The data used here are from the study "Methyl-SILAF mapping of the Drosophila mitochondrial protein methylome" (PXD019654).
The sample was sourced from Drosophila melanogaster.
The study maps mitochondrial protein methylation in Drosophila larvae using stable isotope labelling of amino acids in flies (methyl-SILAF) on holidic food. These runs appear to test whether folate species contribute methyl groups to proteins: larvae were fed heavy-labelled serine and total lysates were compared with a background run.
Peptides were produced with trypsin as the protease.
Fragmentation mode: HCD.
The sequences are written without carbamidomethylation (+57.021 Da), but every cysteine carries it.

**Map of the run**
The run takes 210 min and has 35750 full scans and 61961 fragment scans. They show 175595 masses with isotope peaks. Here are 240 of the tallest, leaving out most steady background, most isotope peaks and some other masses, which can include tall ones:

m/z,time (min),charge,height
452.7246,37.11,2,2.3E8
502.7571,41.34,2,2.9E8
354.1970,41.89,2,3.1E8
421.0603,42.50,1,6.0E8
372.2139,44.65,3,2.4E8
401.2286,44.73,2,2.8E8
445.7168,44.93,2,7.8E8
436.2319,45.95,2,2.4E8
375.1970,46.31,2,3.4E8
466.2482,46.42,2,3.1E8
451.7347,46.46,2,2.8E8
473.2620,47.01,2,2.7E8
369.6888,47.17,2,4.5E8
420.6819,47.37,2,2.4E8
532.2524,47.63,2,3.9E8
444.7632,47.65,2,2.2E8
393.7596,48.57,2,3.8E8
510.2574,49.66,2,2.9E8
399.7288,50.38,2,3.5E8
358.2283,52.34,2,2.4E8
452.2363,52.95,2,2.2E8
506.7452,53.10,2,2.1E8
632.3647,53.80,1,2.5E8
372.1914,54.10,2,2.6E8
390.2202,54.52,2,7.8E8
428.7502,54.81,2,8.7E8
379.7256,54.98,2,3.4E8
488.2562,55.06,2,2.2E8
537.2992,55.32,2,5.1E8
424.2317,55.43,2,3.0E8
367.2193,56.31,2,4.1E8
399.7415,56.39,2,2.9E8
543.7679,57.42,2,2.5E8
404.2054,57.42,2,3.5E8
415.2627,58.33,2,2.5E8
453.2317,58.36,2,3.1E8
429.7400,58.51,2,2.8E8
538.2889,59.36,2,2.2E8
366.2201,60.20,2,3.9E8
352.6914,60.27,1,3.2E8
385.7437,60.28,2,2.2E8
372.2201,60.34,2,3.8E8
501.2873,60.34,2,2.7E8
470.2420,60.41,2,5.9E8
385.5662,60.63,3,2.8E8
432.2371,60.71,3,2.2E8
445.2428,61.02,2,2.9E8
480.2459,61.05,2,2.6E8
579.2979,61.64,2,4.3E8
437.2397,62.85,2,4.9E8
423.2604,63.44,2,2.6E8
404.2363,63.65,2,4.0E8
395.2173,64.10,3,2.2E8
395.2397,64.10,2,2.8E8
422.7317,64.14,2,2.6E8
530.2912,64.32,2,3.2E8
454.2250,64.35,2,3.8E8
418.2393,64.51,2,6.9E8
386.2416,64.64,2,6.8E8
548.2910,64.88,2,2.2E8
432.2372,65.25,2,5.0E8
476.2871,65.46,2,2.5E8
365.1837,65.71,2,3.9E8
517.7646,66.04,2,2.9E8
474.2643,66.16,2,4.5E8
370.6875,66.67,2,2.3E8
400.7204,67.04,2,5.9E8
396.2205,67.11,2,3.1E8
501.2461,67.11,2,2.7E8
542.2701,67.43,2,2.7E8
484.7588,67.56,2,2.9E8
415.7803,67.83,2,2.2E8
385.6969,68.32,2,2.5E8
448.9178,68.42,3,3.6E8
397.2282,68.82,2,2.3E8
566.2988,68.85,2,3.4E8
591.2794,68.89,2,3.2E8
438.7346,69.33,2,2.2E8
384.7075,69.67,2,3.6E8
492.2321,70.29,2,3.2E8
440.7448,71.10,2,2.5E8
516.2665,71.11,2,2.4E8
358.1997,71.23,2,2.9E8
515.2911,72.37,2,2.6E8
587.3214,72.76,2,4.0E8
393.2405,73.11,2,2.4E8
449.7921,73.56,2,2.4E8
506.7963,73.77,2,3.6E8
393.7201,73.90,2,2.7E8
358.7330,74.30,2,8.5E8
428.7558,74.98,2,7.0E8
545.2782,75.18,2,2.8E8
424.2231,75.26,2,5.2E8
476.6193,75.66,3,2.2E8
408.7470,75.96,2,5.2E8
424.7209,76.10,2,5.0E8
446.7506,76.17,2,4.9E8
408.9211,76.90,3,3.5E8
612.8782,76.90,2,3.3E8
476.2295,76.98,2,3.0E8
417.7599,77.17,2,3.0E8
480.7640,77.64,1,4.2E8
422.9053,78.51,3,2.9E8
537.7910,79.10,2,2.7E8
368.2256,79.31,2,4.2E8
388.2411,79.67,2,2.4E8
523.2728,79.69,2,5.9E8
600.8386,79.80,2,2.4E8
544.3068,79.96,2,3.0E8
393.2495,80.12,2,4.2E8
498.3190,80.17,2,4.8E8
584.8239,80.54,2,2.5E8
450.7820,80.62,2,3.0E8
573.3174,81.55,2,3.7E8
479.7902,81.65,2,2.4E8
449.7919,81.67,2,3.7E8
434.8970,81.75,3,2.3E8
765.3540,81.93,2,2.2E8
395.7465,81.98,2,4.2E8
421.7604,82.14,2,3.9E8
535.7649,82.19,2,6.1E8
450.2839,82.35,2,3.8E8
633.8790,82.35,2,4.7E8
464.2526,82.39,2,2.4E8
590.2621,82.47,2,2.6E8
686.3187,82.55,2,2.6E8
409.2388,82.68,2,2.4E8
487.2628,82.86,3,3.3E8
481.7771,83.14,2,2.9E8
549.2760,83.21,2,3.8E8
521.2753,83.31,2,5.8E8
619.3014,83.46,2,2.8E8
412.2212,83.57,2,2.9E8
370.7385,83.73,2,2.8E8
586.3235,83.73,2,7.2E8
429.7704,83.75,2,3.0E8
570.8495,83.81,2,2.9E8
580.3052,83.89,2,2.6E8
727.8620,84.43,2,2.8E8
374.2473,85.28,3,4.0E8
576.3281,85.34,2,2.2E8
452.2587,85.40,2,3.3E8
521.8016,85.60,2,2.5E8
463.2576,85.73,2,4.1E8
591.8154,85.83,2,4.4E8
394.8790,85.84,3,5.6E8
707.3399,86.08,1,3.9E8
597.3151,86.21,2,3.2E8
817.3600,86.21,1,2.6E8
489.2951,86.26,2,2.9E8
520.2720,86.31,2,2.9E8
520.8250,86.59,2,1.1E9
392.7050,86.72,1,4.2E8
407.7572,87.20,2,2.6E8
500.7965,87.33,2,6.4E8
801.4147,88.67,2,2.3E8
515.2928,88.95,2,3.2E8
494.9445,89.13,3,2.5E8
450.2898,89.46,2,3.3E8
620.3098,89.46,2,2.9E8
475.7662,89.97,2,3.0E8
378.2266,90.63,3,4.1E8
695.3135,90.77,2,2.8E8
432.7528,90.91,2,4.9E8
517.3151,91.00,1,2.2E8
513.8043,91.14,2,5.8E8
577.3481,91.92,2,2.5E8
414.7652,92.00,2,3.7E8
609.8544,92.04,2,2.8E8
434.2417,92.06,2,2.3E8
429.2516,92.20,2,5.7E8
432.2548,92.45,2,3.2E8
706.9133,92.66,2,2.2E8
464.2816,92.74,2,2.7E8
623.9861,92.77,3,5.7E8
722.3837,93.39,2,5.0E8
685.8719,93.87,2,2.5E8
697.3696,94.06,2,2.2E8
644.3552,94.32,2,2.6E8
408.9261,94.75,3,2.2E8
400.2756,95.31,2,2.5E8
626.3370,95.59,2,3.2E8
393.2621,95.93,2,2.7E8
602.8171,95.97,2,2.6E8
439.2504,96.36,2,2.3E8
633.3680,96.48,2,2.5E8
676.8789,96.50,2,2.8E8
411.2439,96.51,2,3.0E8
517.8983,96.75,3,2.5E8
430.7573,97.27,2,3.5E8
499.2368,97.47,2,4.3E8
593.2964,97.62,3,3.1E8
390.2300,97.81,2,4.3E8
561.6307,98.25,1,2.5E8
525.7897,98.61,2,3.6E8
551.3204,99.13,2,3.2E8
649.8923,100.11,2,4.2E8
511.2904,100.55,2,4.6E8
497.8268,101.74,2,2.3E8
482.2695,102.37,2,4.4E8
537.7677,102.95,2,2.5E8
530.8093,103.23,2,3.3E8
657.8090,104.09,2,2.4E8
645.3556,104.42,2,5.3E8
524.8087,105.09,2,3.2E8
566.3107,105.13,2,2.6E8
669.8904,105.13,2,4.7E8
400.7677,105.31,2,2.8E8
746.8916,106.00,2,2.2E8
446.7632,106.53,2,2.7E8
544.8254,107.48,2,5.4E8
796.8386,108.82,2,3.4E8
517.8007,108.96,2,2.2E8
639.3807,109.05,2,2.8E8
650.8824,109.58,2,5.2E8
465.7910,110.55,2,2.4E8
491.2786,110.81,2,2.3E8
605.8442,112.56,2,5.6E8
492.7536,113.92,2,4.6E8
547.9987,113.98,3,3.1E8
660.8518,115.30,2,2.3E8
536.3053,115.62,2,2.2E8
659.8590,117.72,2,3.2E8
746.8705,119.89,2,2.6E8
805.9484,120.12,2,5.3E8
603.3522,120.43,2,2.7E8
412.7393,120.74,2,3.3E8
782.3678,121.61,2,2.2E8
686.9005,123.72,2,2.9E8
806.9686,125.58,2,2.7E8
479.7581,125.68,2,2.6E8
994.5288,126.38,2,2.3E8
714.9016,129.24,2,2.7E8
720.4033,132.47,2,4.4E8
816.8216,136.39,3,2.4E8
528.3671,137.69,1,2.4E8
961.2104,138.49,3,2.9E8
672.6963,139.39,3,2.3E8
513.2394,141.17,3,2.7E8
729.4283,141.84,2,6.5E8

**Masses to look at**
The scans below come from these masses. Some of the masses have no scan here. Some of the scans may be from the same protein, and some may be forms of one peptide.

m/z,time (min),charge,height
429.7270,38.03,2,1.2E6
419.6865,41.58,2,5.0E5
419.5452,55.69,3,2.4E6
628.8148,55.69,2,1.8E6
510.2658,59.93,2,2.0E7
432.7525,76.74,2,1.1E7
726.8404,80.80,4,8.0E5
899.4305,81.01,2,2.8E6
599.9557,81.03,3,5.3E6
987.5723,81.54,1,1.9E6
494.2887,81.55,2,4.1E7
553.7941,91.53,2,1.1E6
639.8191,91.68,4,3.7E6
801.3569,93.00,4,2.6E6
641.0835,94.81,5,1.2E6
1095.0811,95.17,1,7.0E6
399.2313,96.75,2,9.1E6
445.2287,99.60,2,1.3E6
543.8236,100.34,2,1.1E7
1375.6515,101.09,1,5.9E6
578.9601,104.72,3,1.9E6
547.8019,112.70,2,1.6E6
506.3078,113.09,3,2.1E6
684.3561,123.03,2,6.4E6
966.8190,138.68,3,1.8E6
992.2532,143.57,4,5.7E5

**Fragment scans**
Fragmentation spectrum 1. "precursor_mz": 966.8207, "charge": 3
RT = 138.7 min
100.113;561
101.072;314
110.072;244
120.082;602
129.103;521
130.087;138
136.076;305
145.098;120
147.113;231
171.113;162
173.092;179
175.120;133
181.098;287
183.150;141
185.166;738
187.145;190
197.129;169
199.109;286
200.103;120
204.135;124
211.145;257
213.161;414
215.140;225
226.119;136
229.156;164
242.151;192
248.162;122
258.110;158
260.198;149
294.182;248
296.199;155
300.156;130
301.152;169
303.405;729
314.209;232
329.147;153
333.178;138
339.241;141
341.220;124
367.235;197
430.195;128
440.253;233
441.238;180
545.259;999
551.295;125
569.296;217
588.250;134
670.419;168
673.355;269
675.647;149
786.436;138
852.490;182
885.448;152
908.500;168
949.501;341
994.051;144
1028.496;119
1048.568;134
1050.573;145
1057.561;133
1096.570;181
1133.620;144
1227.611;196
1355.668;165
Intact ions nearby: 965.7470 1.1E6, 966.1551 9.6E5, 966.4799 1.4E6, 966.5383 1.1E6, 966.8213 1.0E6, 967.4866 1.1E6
Annotation:
immonium Q	101.072
immonium F	120.082
y1-H2O	129.103
y1-NH3	130.087
immonium Y	136.076
y1	147.113
a2	185.166
y2	204.135
b2	213.161
b3-H2O	296.199
int. TAQ	301.152
b3	314.209
int. AQE	329.147
y3	333.178
int. LKP	339.241
b4-H2O	367.235
y4-H2O	430.195
y5	545.259
y6	673.355
y7	786.436
y8	949.501
y17^2	1028.496
y9	1096.570
y10	1227.611
y11	1355.668
Peptide: VLTAQEAQCLANELQMFYLKPDEGK via the M+2 peak
Est. probability: 0.98

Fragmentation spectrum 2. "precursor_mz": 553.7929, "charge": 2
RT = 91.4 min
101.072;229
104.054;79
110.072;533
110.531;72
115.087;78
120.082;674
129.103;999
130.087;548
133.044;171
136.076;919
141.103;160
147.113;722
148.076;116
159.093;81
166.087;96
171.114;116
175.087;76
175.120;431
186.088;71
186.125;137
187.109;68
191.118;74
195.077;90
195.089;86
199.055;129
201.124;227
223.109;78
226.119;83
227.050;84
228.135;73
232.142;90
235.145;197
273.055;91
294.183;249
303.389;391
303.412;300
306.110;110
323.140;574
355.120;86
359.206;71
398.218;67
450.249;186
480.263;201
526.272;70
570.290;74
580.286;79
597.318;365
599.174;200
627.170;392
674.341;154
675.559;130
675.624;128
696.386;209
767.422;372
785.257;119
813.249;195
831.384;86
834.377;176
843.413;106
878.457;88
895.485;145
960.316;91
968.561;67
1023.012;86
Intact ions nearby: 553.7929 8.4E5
Annotation:
immonium Q	101.072
immonium F	120.082
y1	175.120
b2-NH3	195.077
y2	232.142
b3-NH3	323.140
y4	450.249
y5-NH3	580.286
y5	597.318
y6	696.386
y7	767.422
y8-NH3	878.457
y8	895.485
Peptide: NPQAVFFAGR
Est. probability: 0.99

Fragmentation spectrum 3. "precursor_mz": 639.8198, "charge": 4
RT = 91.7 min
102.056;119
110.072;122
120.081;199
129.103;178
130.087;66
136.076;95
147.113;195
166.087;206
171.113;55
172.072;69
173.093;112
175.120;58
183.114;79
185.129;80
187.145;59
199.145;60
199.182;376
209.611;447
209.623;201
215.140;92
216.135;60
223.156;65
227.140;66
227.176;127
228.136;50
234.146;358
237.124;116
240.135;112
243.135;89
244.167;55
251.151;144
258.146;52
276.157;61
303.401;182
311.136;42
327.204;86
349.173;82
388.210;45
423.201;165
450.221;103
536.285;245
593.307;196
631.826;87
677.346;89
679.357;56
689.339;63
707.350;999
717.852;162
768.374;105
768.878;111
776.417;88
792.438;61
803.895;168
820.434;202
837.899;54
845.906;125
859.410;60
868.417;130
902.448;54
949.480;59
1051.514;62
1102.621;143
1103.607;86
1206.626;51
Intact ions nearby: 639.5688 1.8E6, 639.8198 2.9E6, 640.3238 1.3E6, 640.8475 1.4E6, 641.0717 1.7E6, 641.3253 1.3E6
Annotation:
immonium E	102.056
immonium H	110.072
y1-H2O	129.103
y1-NH3	130.087
y1	147.113
y3-H2O^2	166.087
int. LG	171.113
int. GN	172.072
int. AT	173.093
int. IT-CO	187.145
int. IT	215.140
y2-H2O	216.135
a2	223.156
int. NI	228.136
y2	234.146
int. IE	243.135
b2	251.151
int. PTK	327.204
y3	349.173
b4	423.201
y4	450.221
b5	536.285
b6	593.307
y11^2	631.826
y6	677.346
a7	679.357
y12^2	689.339
b7	707.350
y13^2	717.852
y14^2	768.374
y14^2 M+1	768.878
y7	776.417
a8	792.438
y15^2	803.895
b8	820.434
y16-H2O^2	859.410
y16^2	868.417
b9	949.480
y10	1102.621
Peptide: HLGDLGNIEATGDCPTKVNITDSK via the M+1 peak
Est. probability: 0.99

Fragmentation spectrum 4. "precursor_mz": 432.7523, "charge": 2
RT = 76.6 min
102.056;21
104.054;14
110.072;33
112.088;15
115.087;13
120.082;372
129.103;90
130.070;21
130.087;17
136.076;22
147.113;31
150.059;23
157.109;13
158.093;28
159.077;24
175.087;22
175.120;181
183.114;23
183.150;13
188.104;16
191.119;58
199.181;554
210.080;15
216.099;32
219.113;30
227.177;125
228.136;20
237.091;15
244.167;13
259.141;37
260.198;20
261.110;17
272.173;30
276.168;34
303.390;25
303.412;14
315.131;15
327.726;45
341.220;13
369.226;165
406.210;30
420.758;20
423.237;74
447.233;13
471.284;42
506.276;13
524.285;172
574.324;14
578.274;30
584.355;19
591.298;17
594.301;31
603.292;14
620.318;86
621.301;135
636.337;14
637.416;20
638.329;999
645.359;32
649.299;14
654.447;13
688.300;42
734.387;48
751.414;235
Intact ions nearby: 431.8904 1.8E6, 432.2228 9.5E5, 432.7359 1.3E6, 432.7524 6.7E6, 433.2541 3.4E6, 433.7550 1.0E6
Annotation:
immonium R-NH3	112.088
immonium F	120.082
y1-H2O	157.109
y1-NH3	158.093
y1	175.120
int. NT-CO	188.104
a2	199.181
int. NT	216.099
b2	227.177
int. LN	228.136
y2-NH3	259.141
y2	276.168
b3	341.220
y3-NH3	406.210
y3	423.237
y4-H2O	506.276
y4	524.285
y5-H2O	620.318
y5-NH3	621.301
y5	638.329
y6-NH3	734.387
y6	751.414
Peptide: LLNTFTR
Est. probability: 0.99

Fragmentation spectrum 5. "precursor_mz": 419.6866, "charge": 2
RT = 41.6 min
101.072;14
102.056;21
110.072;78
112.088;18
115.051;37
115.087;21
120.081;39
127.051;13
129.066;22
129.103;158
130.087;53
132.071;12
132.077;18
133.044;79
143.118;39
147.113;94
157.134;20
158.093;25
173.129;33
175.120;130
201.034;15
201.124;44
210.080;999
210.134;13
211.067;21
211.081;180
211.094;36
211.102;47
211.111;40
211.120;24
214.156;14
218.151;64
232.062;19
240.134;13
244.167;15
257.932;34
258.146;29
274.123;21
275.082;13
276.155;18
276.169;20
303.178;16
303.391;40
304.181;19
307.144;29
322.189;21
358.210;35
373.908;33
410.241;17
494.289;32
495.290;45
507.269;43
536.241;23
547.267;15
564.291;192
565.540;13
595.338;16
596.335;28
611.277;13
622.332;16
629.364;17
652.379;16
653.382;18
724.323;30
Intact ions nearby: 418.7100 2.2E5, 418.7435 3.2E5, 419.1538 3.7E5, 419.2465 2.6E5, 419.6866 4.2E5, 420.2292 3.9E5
Annotation:
immonium Q	101.072
immonium R-NH3	112.088
b2	115.051
immonium F	120.081
immonium C(cam)	133.044
y1-NH3	158.093
y1	175.120
b3	275.082
y2	322.189
y4	507.269
y5-NH3	547.267
y5	564.291
y6	724.323
Peptide: GGCGGQFR
Est. probability: 0.99

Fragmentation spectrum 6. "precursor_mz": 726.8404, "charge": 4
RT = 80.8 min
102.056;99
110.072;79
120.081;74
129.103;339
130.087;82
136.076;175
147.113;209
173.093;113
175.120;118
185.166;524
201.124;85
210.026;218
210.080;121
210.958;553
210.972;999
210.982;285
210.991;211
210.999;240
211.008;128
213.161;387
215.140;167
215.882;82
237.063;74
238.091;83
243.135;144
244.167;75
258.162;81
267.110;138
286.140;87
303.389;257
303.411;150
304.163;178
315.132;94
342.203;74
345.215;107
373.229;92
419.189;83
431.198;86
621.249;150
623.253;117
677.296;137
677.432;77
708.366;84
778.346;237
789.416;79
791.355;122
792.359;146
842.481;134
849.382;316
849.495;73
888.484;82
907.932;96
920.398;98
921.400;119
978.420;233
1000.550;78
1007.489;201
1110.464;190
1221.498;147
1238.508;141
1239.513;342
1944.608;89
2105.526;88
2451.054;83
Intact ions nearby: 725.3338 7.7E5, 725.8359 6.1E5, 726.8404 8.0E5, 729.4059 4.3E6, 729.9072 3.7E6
Annotation:
a1	102.056
immonium H	110.072
y1-H2O	129.103
y1-NH3	130.087
y1	147.113
b2	267.110
y3	345.215
y6	677.296
y7	778.346
y8	849.382
y9	978.420
Peptide: EHGAPVDEN(deam)RHLGDLGNIEATGDCPTK via the M+1 peak
Est. probability: 0.45
Could also be: EHGAPVDENRHLGDLGN(deam)IEATGDCPTK via the M+1 peak (0.40); EHGAPVDENRHLGDLGNIEATGDCPTK via the M+2 peak (0.05)
The 1 Da shift has two readings: isotope or deamidation.

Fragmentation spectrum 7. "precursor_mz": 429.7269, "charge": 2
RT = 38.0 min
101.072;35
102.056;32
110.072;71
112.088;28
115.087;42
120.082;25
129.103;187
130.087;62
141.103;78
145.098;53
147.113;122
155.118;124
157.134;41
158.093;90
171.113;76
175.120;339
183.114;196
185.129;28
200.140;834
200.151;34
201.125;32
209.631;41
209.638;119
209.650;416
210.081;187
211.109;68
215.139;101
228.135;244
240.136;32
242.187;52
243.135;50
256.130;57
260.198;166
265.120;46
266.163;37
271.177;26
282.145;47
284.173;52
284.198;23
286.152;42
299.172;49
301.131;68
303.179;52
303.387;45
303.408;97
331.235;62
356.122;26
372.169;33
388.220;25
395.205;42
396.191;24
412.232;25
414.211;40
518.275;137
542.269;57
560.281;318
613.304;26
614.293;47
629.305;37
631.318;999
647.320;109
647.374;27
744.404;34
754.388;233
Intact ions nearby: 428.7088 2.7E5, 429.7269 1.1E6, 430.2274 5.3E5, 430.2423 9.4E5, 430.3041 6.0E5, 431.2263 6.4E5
Annotation:
immonium Q	101.072
immonium E	102.056
immonium R-NH3	112.088
int. LA-CO	157.134
y1-NH3	158.093
y1	175.120
int. LA	185.129
a2	200.140
b2-NH3	211.109
b2	228.135
a3	271.177
b3-NH3	282.145
y2-NH3	286.152
b3	299.172
y2	303.179
y3-NH3	414.211
y4-H2O	542.269
y4	560.281
y5-H2O	613.304
y5-NH3	614.293
y5	631.318
y6	744.404
Peptide: NLAEQQR
Est. probability: 0.80

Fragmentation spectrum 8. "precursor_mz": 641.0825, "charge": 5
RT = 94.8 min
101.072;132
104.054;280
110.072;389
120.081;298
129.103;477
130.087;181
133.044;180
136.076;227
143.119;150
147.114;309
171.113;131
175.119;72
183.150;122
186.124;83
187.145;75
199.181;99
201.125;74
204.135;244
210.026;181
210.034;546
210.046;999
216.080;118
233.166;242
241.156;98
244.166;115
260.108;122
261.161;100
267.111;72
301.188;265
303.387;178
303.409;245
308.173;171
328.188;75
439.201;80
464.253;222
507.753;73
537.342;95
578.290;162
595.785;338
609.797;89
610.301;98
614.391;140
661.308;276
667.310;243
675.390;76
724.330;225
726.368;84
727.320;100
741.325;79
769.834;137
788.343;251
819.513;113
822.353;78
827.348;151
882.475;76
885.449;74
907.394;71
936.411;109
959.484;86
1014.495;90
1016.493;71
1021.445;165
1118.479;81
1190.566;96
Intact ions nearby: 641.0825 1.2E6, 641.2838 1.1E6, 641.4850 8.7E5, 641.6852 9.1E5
Annotation:
immonium M	104.054
immonium H	110.072
immonium F	120.081
y1-H2O	129.103
y1-NH3	130.087
immonium C(cam)	133.044
immonium Y	136.076
a2	143.119
y1	147.114
b2	171.113
y2-H2O	186.124
y2	204.135
int. HE	267.111
b3	308.173
y4	464.253
b9^2	507.753
y5	578.290
y11^2	595.785
b11^2	609.797
b11^2 M+1	610.301
y12^2	661.308
b12^2	667.310
b13^2	724.330
y13^2	741.325
y14^2	769.834
y15^2	827.348
b8	885.449
y8	959.484
b9	1014.495
y9	1016.493
y11	1190.566
Peptide: GLHGFHVHEFGDNTN(deam)GCMSSGPHFNPYGK
Est. probability: 0.90

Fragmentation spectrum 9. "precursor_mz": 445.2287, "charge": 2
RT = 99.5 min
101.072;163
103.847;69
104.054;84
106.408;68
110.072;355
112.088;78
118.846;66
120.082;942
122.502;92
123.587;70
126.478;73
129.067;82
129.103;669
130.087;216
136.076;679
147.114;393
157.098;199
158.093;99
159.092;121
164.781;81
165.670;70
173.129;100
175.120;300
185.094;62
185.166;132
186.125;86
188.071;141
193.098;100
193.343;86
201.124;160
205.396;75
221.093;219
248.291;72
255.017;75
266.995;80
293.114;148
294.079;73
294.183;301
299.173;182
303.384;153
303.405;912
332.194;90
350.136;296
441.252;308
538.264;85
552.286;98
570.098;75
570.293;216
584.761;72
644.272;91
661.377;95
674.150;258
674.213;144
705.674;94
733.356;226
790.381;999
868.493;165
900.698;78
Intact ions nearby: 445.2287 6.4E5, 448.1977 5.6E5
Annotation:
immonium F	120.082
a2	129.103
y1-NH3	130.087
immonium Y	136.076
y1	147.114
b2	157.098
int. GY-CO	193.098
int. GY	221.093
int. YE	293.114
y2	294.183
int. GYE	350.136
y3	441.252
y4-H2O	552.286
y4	570.293
y5	733.356
y6	790.381
Peptide: VGYEFFK
Est. probability: 0.99

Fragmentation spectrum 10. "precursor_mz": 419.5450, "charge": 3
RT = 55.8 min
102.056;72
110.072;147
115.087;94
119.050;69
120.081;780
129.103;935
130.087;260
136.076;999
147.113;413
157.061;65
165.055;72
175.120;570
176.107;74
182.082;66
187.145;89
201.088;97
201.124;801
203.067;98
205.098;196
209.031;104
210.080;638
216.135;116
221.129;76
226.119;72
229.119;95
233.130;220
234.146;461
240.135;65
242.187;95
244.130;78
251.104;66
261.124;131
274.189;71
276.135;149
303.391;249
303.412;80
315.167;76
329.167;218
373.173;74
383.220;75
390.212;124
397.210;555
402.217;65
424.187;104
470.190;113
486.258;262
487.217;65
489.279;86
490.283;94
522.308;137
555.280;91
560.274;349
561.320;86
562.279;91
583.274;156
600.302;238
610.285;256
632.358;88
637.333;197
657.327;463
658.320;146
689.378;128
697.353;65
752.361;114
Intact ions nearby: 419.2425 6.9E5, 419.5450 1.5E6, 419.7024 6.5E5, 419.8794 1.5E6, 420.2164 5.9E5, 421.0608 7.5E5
Annotation:
immonium E	102.056
y1-H2O	129.103
y1-NH3	130.087
immonium Y	136.076
y1	147.113
y2-H2O	216.135
y2	234.146
b2	242.187
y5^2	329.167
int. KED	373.173
y3	397.210
int. PYY	424.187
b4	486.258
int. KEDN	487.217
y4	560.274
b5-NH3	583.274
b5	600.302
y5	657.327
b6	697.353
Peptide: LKEDNPYYSK
Est. probability: 0.99

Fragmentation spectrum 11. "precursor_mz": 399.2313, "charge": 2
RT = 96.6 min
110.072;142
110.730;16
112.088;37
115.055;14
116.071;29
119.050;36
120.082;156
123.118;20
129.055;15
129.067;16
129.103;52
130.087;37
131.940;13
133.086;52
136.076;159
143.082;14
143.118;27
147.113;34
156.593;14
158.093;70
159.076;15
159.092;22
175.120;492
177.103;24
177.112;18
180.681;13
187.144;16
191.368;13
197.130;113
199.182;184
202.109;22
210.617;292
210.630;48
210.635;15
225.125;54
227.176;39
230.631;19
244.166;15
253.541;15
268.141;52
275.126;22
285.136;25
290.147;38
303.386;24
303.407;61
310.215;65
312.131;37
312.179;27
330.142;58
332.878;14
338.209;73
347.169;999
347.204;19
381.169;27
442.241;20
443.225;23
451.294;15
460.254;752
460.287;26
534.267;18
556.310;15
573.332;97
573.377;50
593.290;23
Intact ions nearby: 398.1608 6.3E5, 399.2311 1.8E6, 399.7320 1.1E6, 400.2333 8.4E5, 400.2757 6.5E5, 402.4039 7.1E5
Annotation:
immonium R-NH3	112.088
y1-NH3	158.093
y1	175.120
a2	197.130
b2	225.125
y4^2	230.631
a3	310.215
b3	338.209
y4-H2O	442.241
y4-NH3	443.225
y4	460.254
y5-NH3	556.310
Peptide: (pyro)-QIIVEGR
Est. probability: 0.50

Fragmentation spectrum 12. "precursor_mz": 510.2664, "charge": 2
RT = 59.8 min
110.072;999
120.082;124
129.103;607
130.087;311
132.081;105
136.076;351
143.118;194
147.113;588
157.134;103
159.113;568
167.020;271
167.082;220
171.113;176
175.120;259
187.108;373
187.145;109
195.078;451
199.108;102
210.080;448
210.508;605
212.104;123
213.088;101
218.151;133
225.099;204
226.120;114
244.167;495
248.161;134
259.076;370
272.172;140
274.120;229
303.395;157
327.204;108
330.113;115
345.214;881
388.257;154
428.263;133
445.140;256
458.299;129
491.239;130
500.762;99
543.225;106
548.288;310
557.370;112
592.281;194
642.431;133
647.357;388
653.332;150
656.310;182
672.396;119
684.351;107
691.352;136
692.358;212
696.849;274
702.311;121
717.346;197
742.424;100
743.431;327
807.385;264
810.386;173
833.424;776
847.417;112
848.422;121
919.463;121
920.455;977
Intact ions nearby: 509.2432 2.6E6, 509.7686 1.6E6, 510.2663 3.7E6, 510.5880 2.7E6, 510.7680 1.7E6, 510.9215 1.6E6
Annotation:
y1-H2O	129.103
y1-NH3	130.087
y1	147.113
a2	159.113
b2	187.108
y2	218.151
b3-H2O	226.120
y4	388.257
y5	548.288
y6	647.357
y8	833.424
y9	920.455
Peptide: VSGEVCGLAK
Est. probability: 0.99

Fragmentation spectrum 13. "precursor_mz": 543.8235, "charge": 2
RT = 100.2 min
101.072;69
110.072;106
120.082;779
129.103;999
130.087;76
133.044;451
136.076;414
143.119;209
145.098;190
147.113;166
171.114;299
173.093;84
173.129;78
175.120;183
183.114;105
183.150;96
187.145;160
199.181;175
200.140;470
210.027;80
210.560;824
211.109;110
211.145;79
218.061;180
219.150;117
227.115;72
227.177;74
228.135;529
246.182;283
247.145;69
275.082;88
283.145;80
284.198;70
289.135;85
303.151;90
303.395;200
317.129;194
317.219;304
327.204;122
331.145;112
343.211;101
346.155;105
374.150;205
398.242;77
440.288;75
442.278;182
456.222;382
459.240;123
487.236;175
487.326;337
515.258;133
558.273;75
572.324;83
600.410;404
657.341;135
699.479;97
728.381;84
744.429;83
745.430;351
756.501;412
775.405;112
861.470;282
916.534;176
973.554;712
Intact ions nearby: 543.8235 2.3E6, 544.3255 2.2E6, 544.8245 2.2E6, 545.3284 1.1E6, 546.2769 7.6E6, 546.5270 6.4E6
Annotation:
immonium C(cam)	133.044
a2	143.119
b2	171.114
y2	246.182
int. GCG	275.082
int. IGI	284.198
a3	303.151
int. CGV	317.129
y3	317.219
int. GVIG	327.204
b3	331.145
int. GCGV	374.150
a5	459.240
b5	487.236
y5	487.326
y6	600.410
b7	657.341
y7	699.479
y8	756.501
y9	916.534
y10	973.554
Peptide: IGCGVIGIAKV
Est. probability: 0.99

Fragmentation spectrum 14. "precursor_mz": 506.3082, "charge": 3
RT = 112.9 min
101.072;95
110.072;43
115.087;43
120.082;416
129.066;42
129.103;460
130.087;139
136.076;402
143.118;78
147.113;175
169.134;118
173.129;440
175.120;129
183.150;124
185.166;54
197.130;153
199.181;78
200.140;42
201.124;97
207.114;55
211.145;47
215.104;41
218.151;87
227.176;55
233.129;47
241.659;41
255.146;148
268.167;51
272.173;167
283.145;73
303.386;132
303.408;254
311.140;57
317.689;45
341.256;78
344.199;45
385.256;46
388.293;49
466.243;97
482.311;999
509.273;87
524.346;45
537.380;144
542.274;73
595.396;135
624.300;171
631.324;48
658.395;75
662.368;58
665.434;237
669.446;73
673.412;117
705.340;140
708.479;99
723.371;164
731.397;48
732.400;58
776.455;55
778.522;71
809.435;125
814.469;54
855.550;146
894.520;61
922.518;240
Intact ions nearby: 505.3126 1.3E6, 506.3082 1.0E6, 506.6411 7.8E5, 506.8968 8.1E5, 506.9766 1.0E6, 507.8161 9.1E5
Annotation:
immonium H	110.072
immonium F	120.082
y1	175.120
b2	200.140
y4^2	241.659
y2-NH3	255.146
y2	272.173
int. PVF	344.199
y3	385.256
b4	466.243
y4	482.311
y5	595.396
b6	662.368
y6	708.479
b7	809.435
y7	855.550
a8	894.520
b8	922.518
Peptide: AKEHPVFLLPLPR
Est. probability: 0.99

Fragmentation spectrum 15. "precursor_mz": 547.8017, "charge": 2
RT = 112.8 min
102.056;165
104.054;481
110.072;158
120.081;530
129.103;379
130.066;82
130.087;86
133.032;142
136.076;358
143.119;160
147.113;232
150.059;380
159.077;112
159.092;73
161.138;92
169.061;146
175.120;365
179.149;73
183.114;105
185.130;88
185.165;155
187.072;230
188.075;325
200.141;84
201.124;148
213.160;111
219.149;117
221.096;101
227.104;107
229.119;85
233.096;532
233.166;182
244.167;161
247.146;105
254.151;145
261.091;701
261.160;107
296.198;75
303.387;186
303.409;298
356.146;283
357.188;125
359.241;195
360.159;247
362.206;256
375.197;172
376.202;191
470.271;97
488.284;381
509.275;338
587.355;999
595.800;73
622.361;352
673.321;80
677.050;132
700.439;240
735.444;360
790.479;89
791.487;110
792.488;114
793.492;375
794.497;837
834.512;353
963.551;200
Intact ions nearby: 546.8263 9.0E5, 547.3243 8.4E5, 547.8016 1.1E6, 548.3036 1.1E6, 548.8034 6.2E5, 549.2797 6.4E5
Annotation:
immonium E	102.056
immonium M	104.054
immonium F	120.081
y1-H2O	129.103
y1-NH3	130.087
y1	147.113
a2	233.096
b2	261.091
b3	360.159
y3	362.206
y4	509.275
y5	622.361
y6	735.444
y7	834.512
y8	963.551
Peptide: MEVLLFSQK
Est. probability: 0.99

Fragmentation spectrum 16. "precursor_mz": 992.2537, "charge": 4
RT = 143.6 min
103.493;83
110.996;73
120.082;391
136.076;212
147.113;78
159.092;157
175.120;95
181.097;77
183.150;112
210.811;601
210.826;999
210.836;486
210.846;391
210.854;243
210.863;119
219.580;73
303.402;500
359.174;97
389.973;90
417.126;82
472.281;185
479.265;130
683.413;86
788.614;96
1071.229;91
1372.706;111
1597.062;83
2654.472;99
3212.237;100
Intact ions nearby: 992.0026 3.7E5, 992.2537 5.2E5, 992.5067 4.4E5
Annotation: nothing assigned
Peptide: unassigned

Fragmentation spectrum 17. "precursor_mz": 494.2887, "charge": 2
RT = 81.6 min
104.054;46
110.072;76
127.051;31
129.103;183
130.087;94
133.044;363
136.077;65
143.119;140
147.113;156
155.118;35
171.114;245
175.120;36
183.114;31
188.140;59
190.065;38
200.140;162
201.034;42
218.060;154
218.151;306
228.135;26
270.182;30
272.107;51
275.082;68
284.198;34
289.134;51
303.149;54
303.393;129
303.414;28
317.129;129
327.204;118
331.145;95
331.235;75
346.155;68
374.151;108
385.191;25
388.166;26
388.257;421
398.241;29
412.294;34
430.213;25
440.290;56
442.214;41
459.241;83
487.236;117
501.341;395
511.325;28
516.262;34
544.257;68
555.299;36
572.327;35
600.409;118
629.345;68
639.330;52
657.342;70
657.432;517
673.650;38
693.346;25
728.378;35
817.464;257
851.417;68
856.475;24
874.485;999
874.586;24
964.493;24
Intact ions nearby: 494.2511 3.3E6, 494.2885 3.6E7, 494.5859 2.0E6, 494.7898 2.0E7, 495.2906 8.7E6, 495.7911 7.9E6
Against scan 13, the neutral mass is about 99.07 Da lighter. Recurring here: scan 13's b2, b3, b5 and b7. Shifted by that mass: that scan's y2 to 147.113 (y1 here), y3 to 218.151 (y2 here), y5 to 388.257 (y4 here), y6 to 501.341 (y5 here), y7 to 600.409 (y6 here).
Annotation:
y1-H2O	129.103
y1-NH3	130.087
immonium C(cam)	133.044
a2	143.119
y1	147.113
b2	171.114
int. GC-CO	190.065
y2-H2O	200.140
int. GC	218.060
y2	218.151
int. GVI	270.182
int. GCG	275.082
int. IGI	284.198
a3	303.149
int. CGV	317.129
int. GVIG	327.204
b3	331.145
y3	331.235
int. GCGV	374.151
b4	388.166
y4	388.257
int. CGVI	430.213
a5	459.241
b5	487.236
y5	501.341
y6	600.409
a7	629.345
b7-H2O	639.330
b7	657.342
y7	657.432
y8	817.464
y9	874.485
Peptide: IGCGVIGIAK
Est. probability: 0.99

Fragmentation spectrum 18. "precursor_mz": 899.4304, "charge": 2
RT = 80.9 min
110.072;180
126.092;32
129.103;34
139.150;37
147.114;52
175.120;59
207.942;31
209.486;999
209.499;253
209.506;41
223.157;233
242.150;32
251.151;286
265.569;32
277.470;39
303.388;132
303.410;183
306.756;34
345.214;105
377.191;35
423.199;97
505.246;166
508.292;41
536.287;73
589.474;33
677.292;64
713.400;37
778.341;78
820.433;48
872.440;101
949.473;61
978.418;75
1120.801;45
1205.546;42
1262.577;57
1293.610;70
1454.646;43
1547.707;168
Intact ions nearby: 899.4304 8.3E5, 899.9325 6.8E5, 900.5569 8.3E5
Annotation:
immonium H	110.072
y1-H2O	129.103
y1	147.114
a2	223.157
b2	251.151
y3	345.214
b4	423.199
y4	505.246
a5	508.292
b5	536.287
y6	677.292
y7	778.341
b8	820.433
b9	949.473
y9	978.418
y11	1205.546
y12	1262.577
b13	1293.610
y15	1547.707
Peptide: HLGDLGNIEATGDCPTK
Est. probability: 0.99

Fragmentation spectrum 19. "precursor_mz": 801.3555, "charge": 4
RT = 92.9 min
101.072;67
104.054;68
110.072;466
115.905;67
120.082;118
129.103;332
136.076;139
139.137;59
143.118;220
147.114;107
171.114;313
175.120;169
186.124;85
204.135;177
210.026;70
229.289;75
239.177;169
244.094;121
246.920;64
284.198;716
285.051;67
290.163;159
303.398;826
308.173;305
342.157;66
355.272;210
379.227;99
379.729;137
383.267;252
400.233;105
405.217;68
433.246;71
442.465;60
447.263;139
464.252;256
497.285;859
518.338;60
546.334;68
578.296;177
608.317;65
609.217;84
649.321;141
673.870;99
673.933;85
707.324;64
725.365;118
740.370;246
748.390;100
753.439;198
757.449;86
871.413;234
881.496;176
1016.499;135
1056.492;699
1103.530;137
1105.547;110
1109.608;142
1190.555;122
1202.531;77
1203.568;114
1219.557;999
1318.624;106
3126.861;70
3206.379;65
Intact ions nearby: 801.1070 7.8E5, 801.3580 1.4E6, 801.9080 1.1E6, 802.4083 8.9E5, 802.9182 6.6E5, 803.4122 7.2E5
Annotation:
immonium M	104.054
immonium H	110.072
immonium F	120.082
y1-H2O	129.103
immonium Y	136.076
a2	143.118
y1	147.114
b2	171.114
y2-H2O	186.124
y2	204.135
b3-H2O	290.163
b3	308.173
int. HGF	342.157
y4	464.252
y5	578.296
b6	649.321
y6	725.365
b7	748.390
y9	1016.499
y10	1103.530
y11	1190.555
Peptide: GLHGFHVHEFGDNTNGCMSSGPHFNPYGK via the M+2 peak
Est. probability: 0.40
Could also be: GLHGFHVHEFGDNTN(deam)GCMSSGPHFNPYGK via the M+1 peak (0.40); GLHGFHVHEFGDN(deam)TNGCMSSGPHFNPYGK via the M+1 peak (0.10)
The 1 Da shift has two readings: isotope or deamidation.

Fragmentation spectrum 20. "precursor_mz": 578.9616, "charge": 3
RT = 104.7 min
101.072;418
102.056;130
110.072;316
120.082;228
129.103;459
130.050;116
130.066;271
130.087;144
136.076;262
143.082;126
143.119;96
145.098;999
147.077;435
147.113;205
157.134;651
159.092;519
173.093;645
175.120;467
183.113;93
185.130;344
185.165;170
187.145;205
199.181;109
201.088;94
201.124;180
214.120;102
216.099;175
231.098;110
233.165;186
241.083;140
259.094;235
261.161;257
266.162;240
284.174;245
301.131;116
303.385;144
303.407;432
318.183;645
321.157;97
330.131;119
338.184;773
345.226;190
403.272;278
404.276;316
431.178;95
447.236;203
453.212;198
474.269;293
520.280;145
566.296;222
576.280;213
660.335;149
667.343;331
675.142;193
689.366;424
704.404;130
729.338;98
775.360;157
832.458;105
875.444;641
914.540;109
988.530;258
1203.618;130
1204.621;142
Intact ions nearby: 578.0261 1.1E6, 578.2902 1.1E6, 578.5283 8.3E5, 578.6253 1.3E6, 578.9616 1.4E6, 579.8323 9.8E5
Annotation:
immonium Q	101.072
immonium E	102.056
immonium H	110.072
y1-H2O	129.103
y1-NH3	130.087
immonium Y	136.076
a2	145.098
y1	147.113
immonium W	159.092
b2	173.093
y2-H2O	266.162
y2	284.174
int. AEE	330.131
b4	431.178
y3	447.236
y4	576.280
y5	689.366
y6	875.444
y7	988.530
y9	1203.618
y9 M+1	1204.621
Peptide: TAEEVSQIWLEYHK via the M+2 peak
Est. probability: 0.99

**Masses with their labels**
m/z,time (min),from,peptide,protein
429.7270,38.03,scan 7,NLAEQQR (uncertain),"CG14100, if the peptide is right"
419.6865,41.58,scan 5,GGCGGQFR,CG14100
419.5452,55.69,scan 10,LKEDNPYYSK,anon2A5
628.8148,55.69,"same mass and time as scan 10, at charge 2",LKEDNPYYSK,anon2A5
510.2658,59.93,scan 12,VSGEVCGLAK,Sod1
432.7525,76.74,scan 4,LLNTFTR,anon2A5
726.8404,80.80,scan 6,EHGAPVDEN(deam)RHLGDLGNIEATGDCPTK via the M+1 peak (uncertain),Sod1
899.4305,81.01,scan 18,HLGDLGNIEATGDCPTK,Sod1
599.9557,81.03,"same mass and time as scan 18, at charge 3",HLGDLGNIEATGDCPTK,Sod1
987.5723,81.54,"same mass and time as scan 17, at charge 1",IGCGVIGIAK,Sod1
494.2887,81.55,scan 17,IGCGVIGIAK,Sod1
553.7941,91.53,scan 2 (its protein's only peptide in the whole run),NPQAVFFAGR,Spn42Dc (rests on one peptide)
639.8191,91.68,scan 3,HLGDLGNIEATGDCPTKVNITDSK via the M+1 peak,Sod1
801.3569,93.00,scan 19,GLHGFHVHEFGDNTNGCMSSGPHFNPYGK via the M+2 peak (uncertain),Sod1
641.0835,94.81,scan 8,GLHGFHVHEFGDNTN(deam)GCMSSGPHFNPYGK,Sod1
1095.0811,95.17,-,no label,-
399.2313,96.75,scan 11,(pyro)-QIIVEGR (uncertain),"CG14100, if the peptide is right"
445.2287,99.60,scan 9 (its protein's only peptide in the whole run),VGYEFFK,prel (rests on one peptide)
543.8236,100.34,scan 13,IGCGVIGIAKV,Sod1
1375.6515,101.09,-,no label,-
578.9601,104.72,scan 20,TAEEVSQIWLEYHK via the M+2 peak,anon2A5
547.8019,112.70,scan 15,MEVLLFSQK,CG14100
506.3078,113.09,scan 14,AKEHPVFLLPLPR,anon2A5
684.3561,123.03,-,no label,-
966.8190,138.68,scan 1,VLTAQEAQCLANELQMFYLKPDEGK via the M+2 peak,anon2A5
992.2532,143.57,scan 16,no label,-

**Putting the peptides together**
- Scans 1, 4, 10, 14 and 20: 5 peptides of RE28913p (anon2A5, Q9VES8). These scans cover residues 38-47, 120-133, 154-166, 225-249 and 252-258 of its 278 residues.
- Scans 3, 6, 8, 12, 13, 17, 18 and 19: 7 peptides of Superoxide dismutase [Cu-Zn] (Sod1, P61851). These scans cover residues 30-102 and 143-153 of its 153 residues.
- Scans 5 and 15: 2 peptides of rRNA methyltransferase 3, mitochondrial (CG14100, Q9VW14). These scans cover residues 158-166 and 281-288 of its 407 residues. Scans 7 and 11 may belong here too.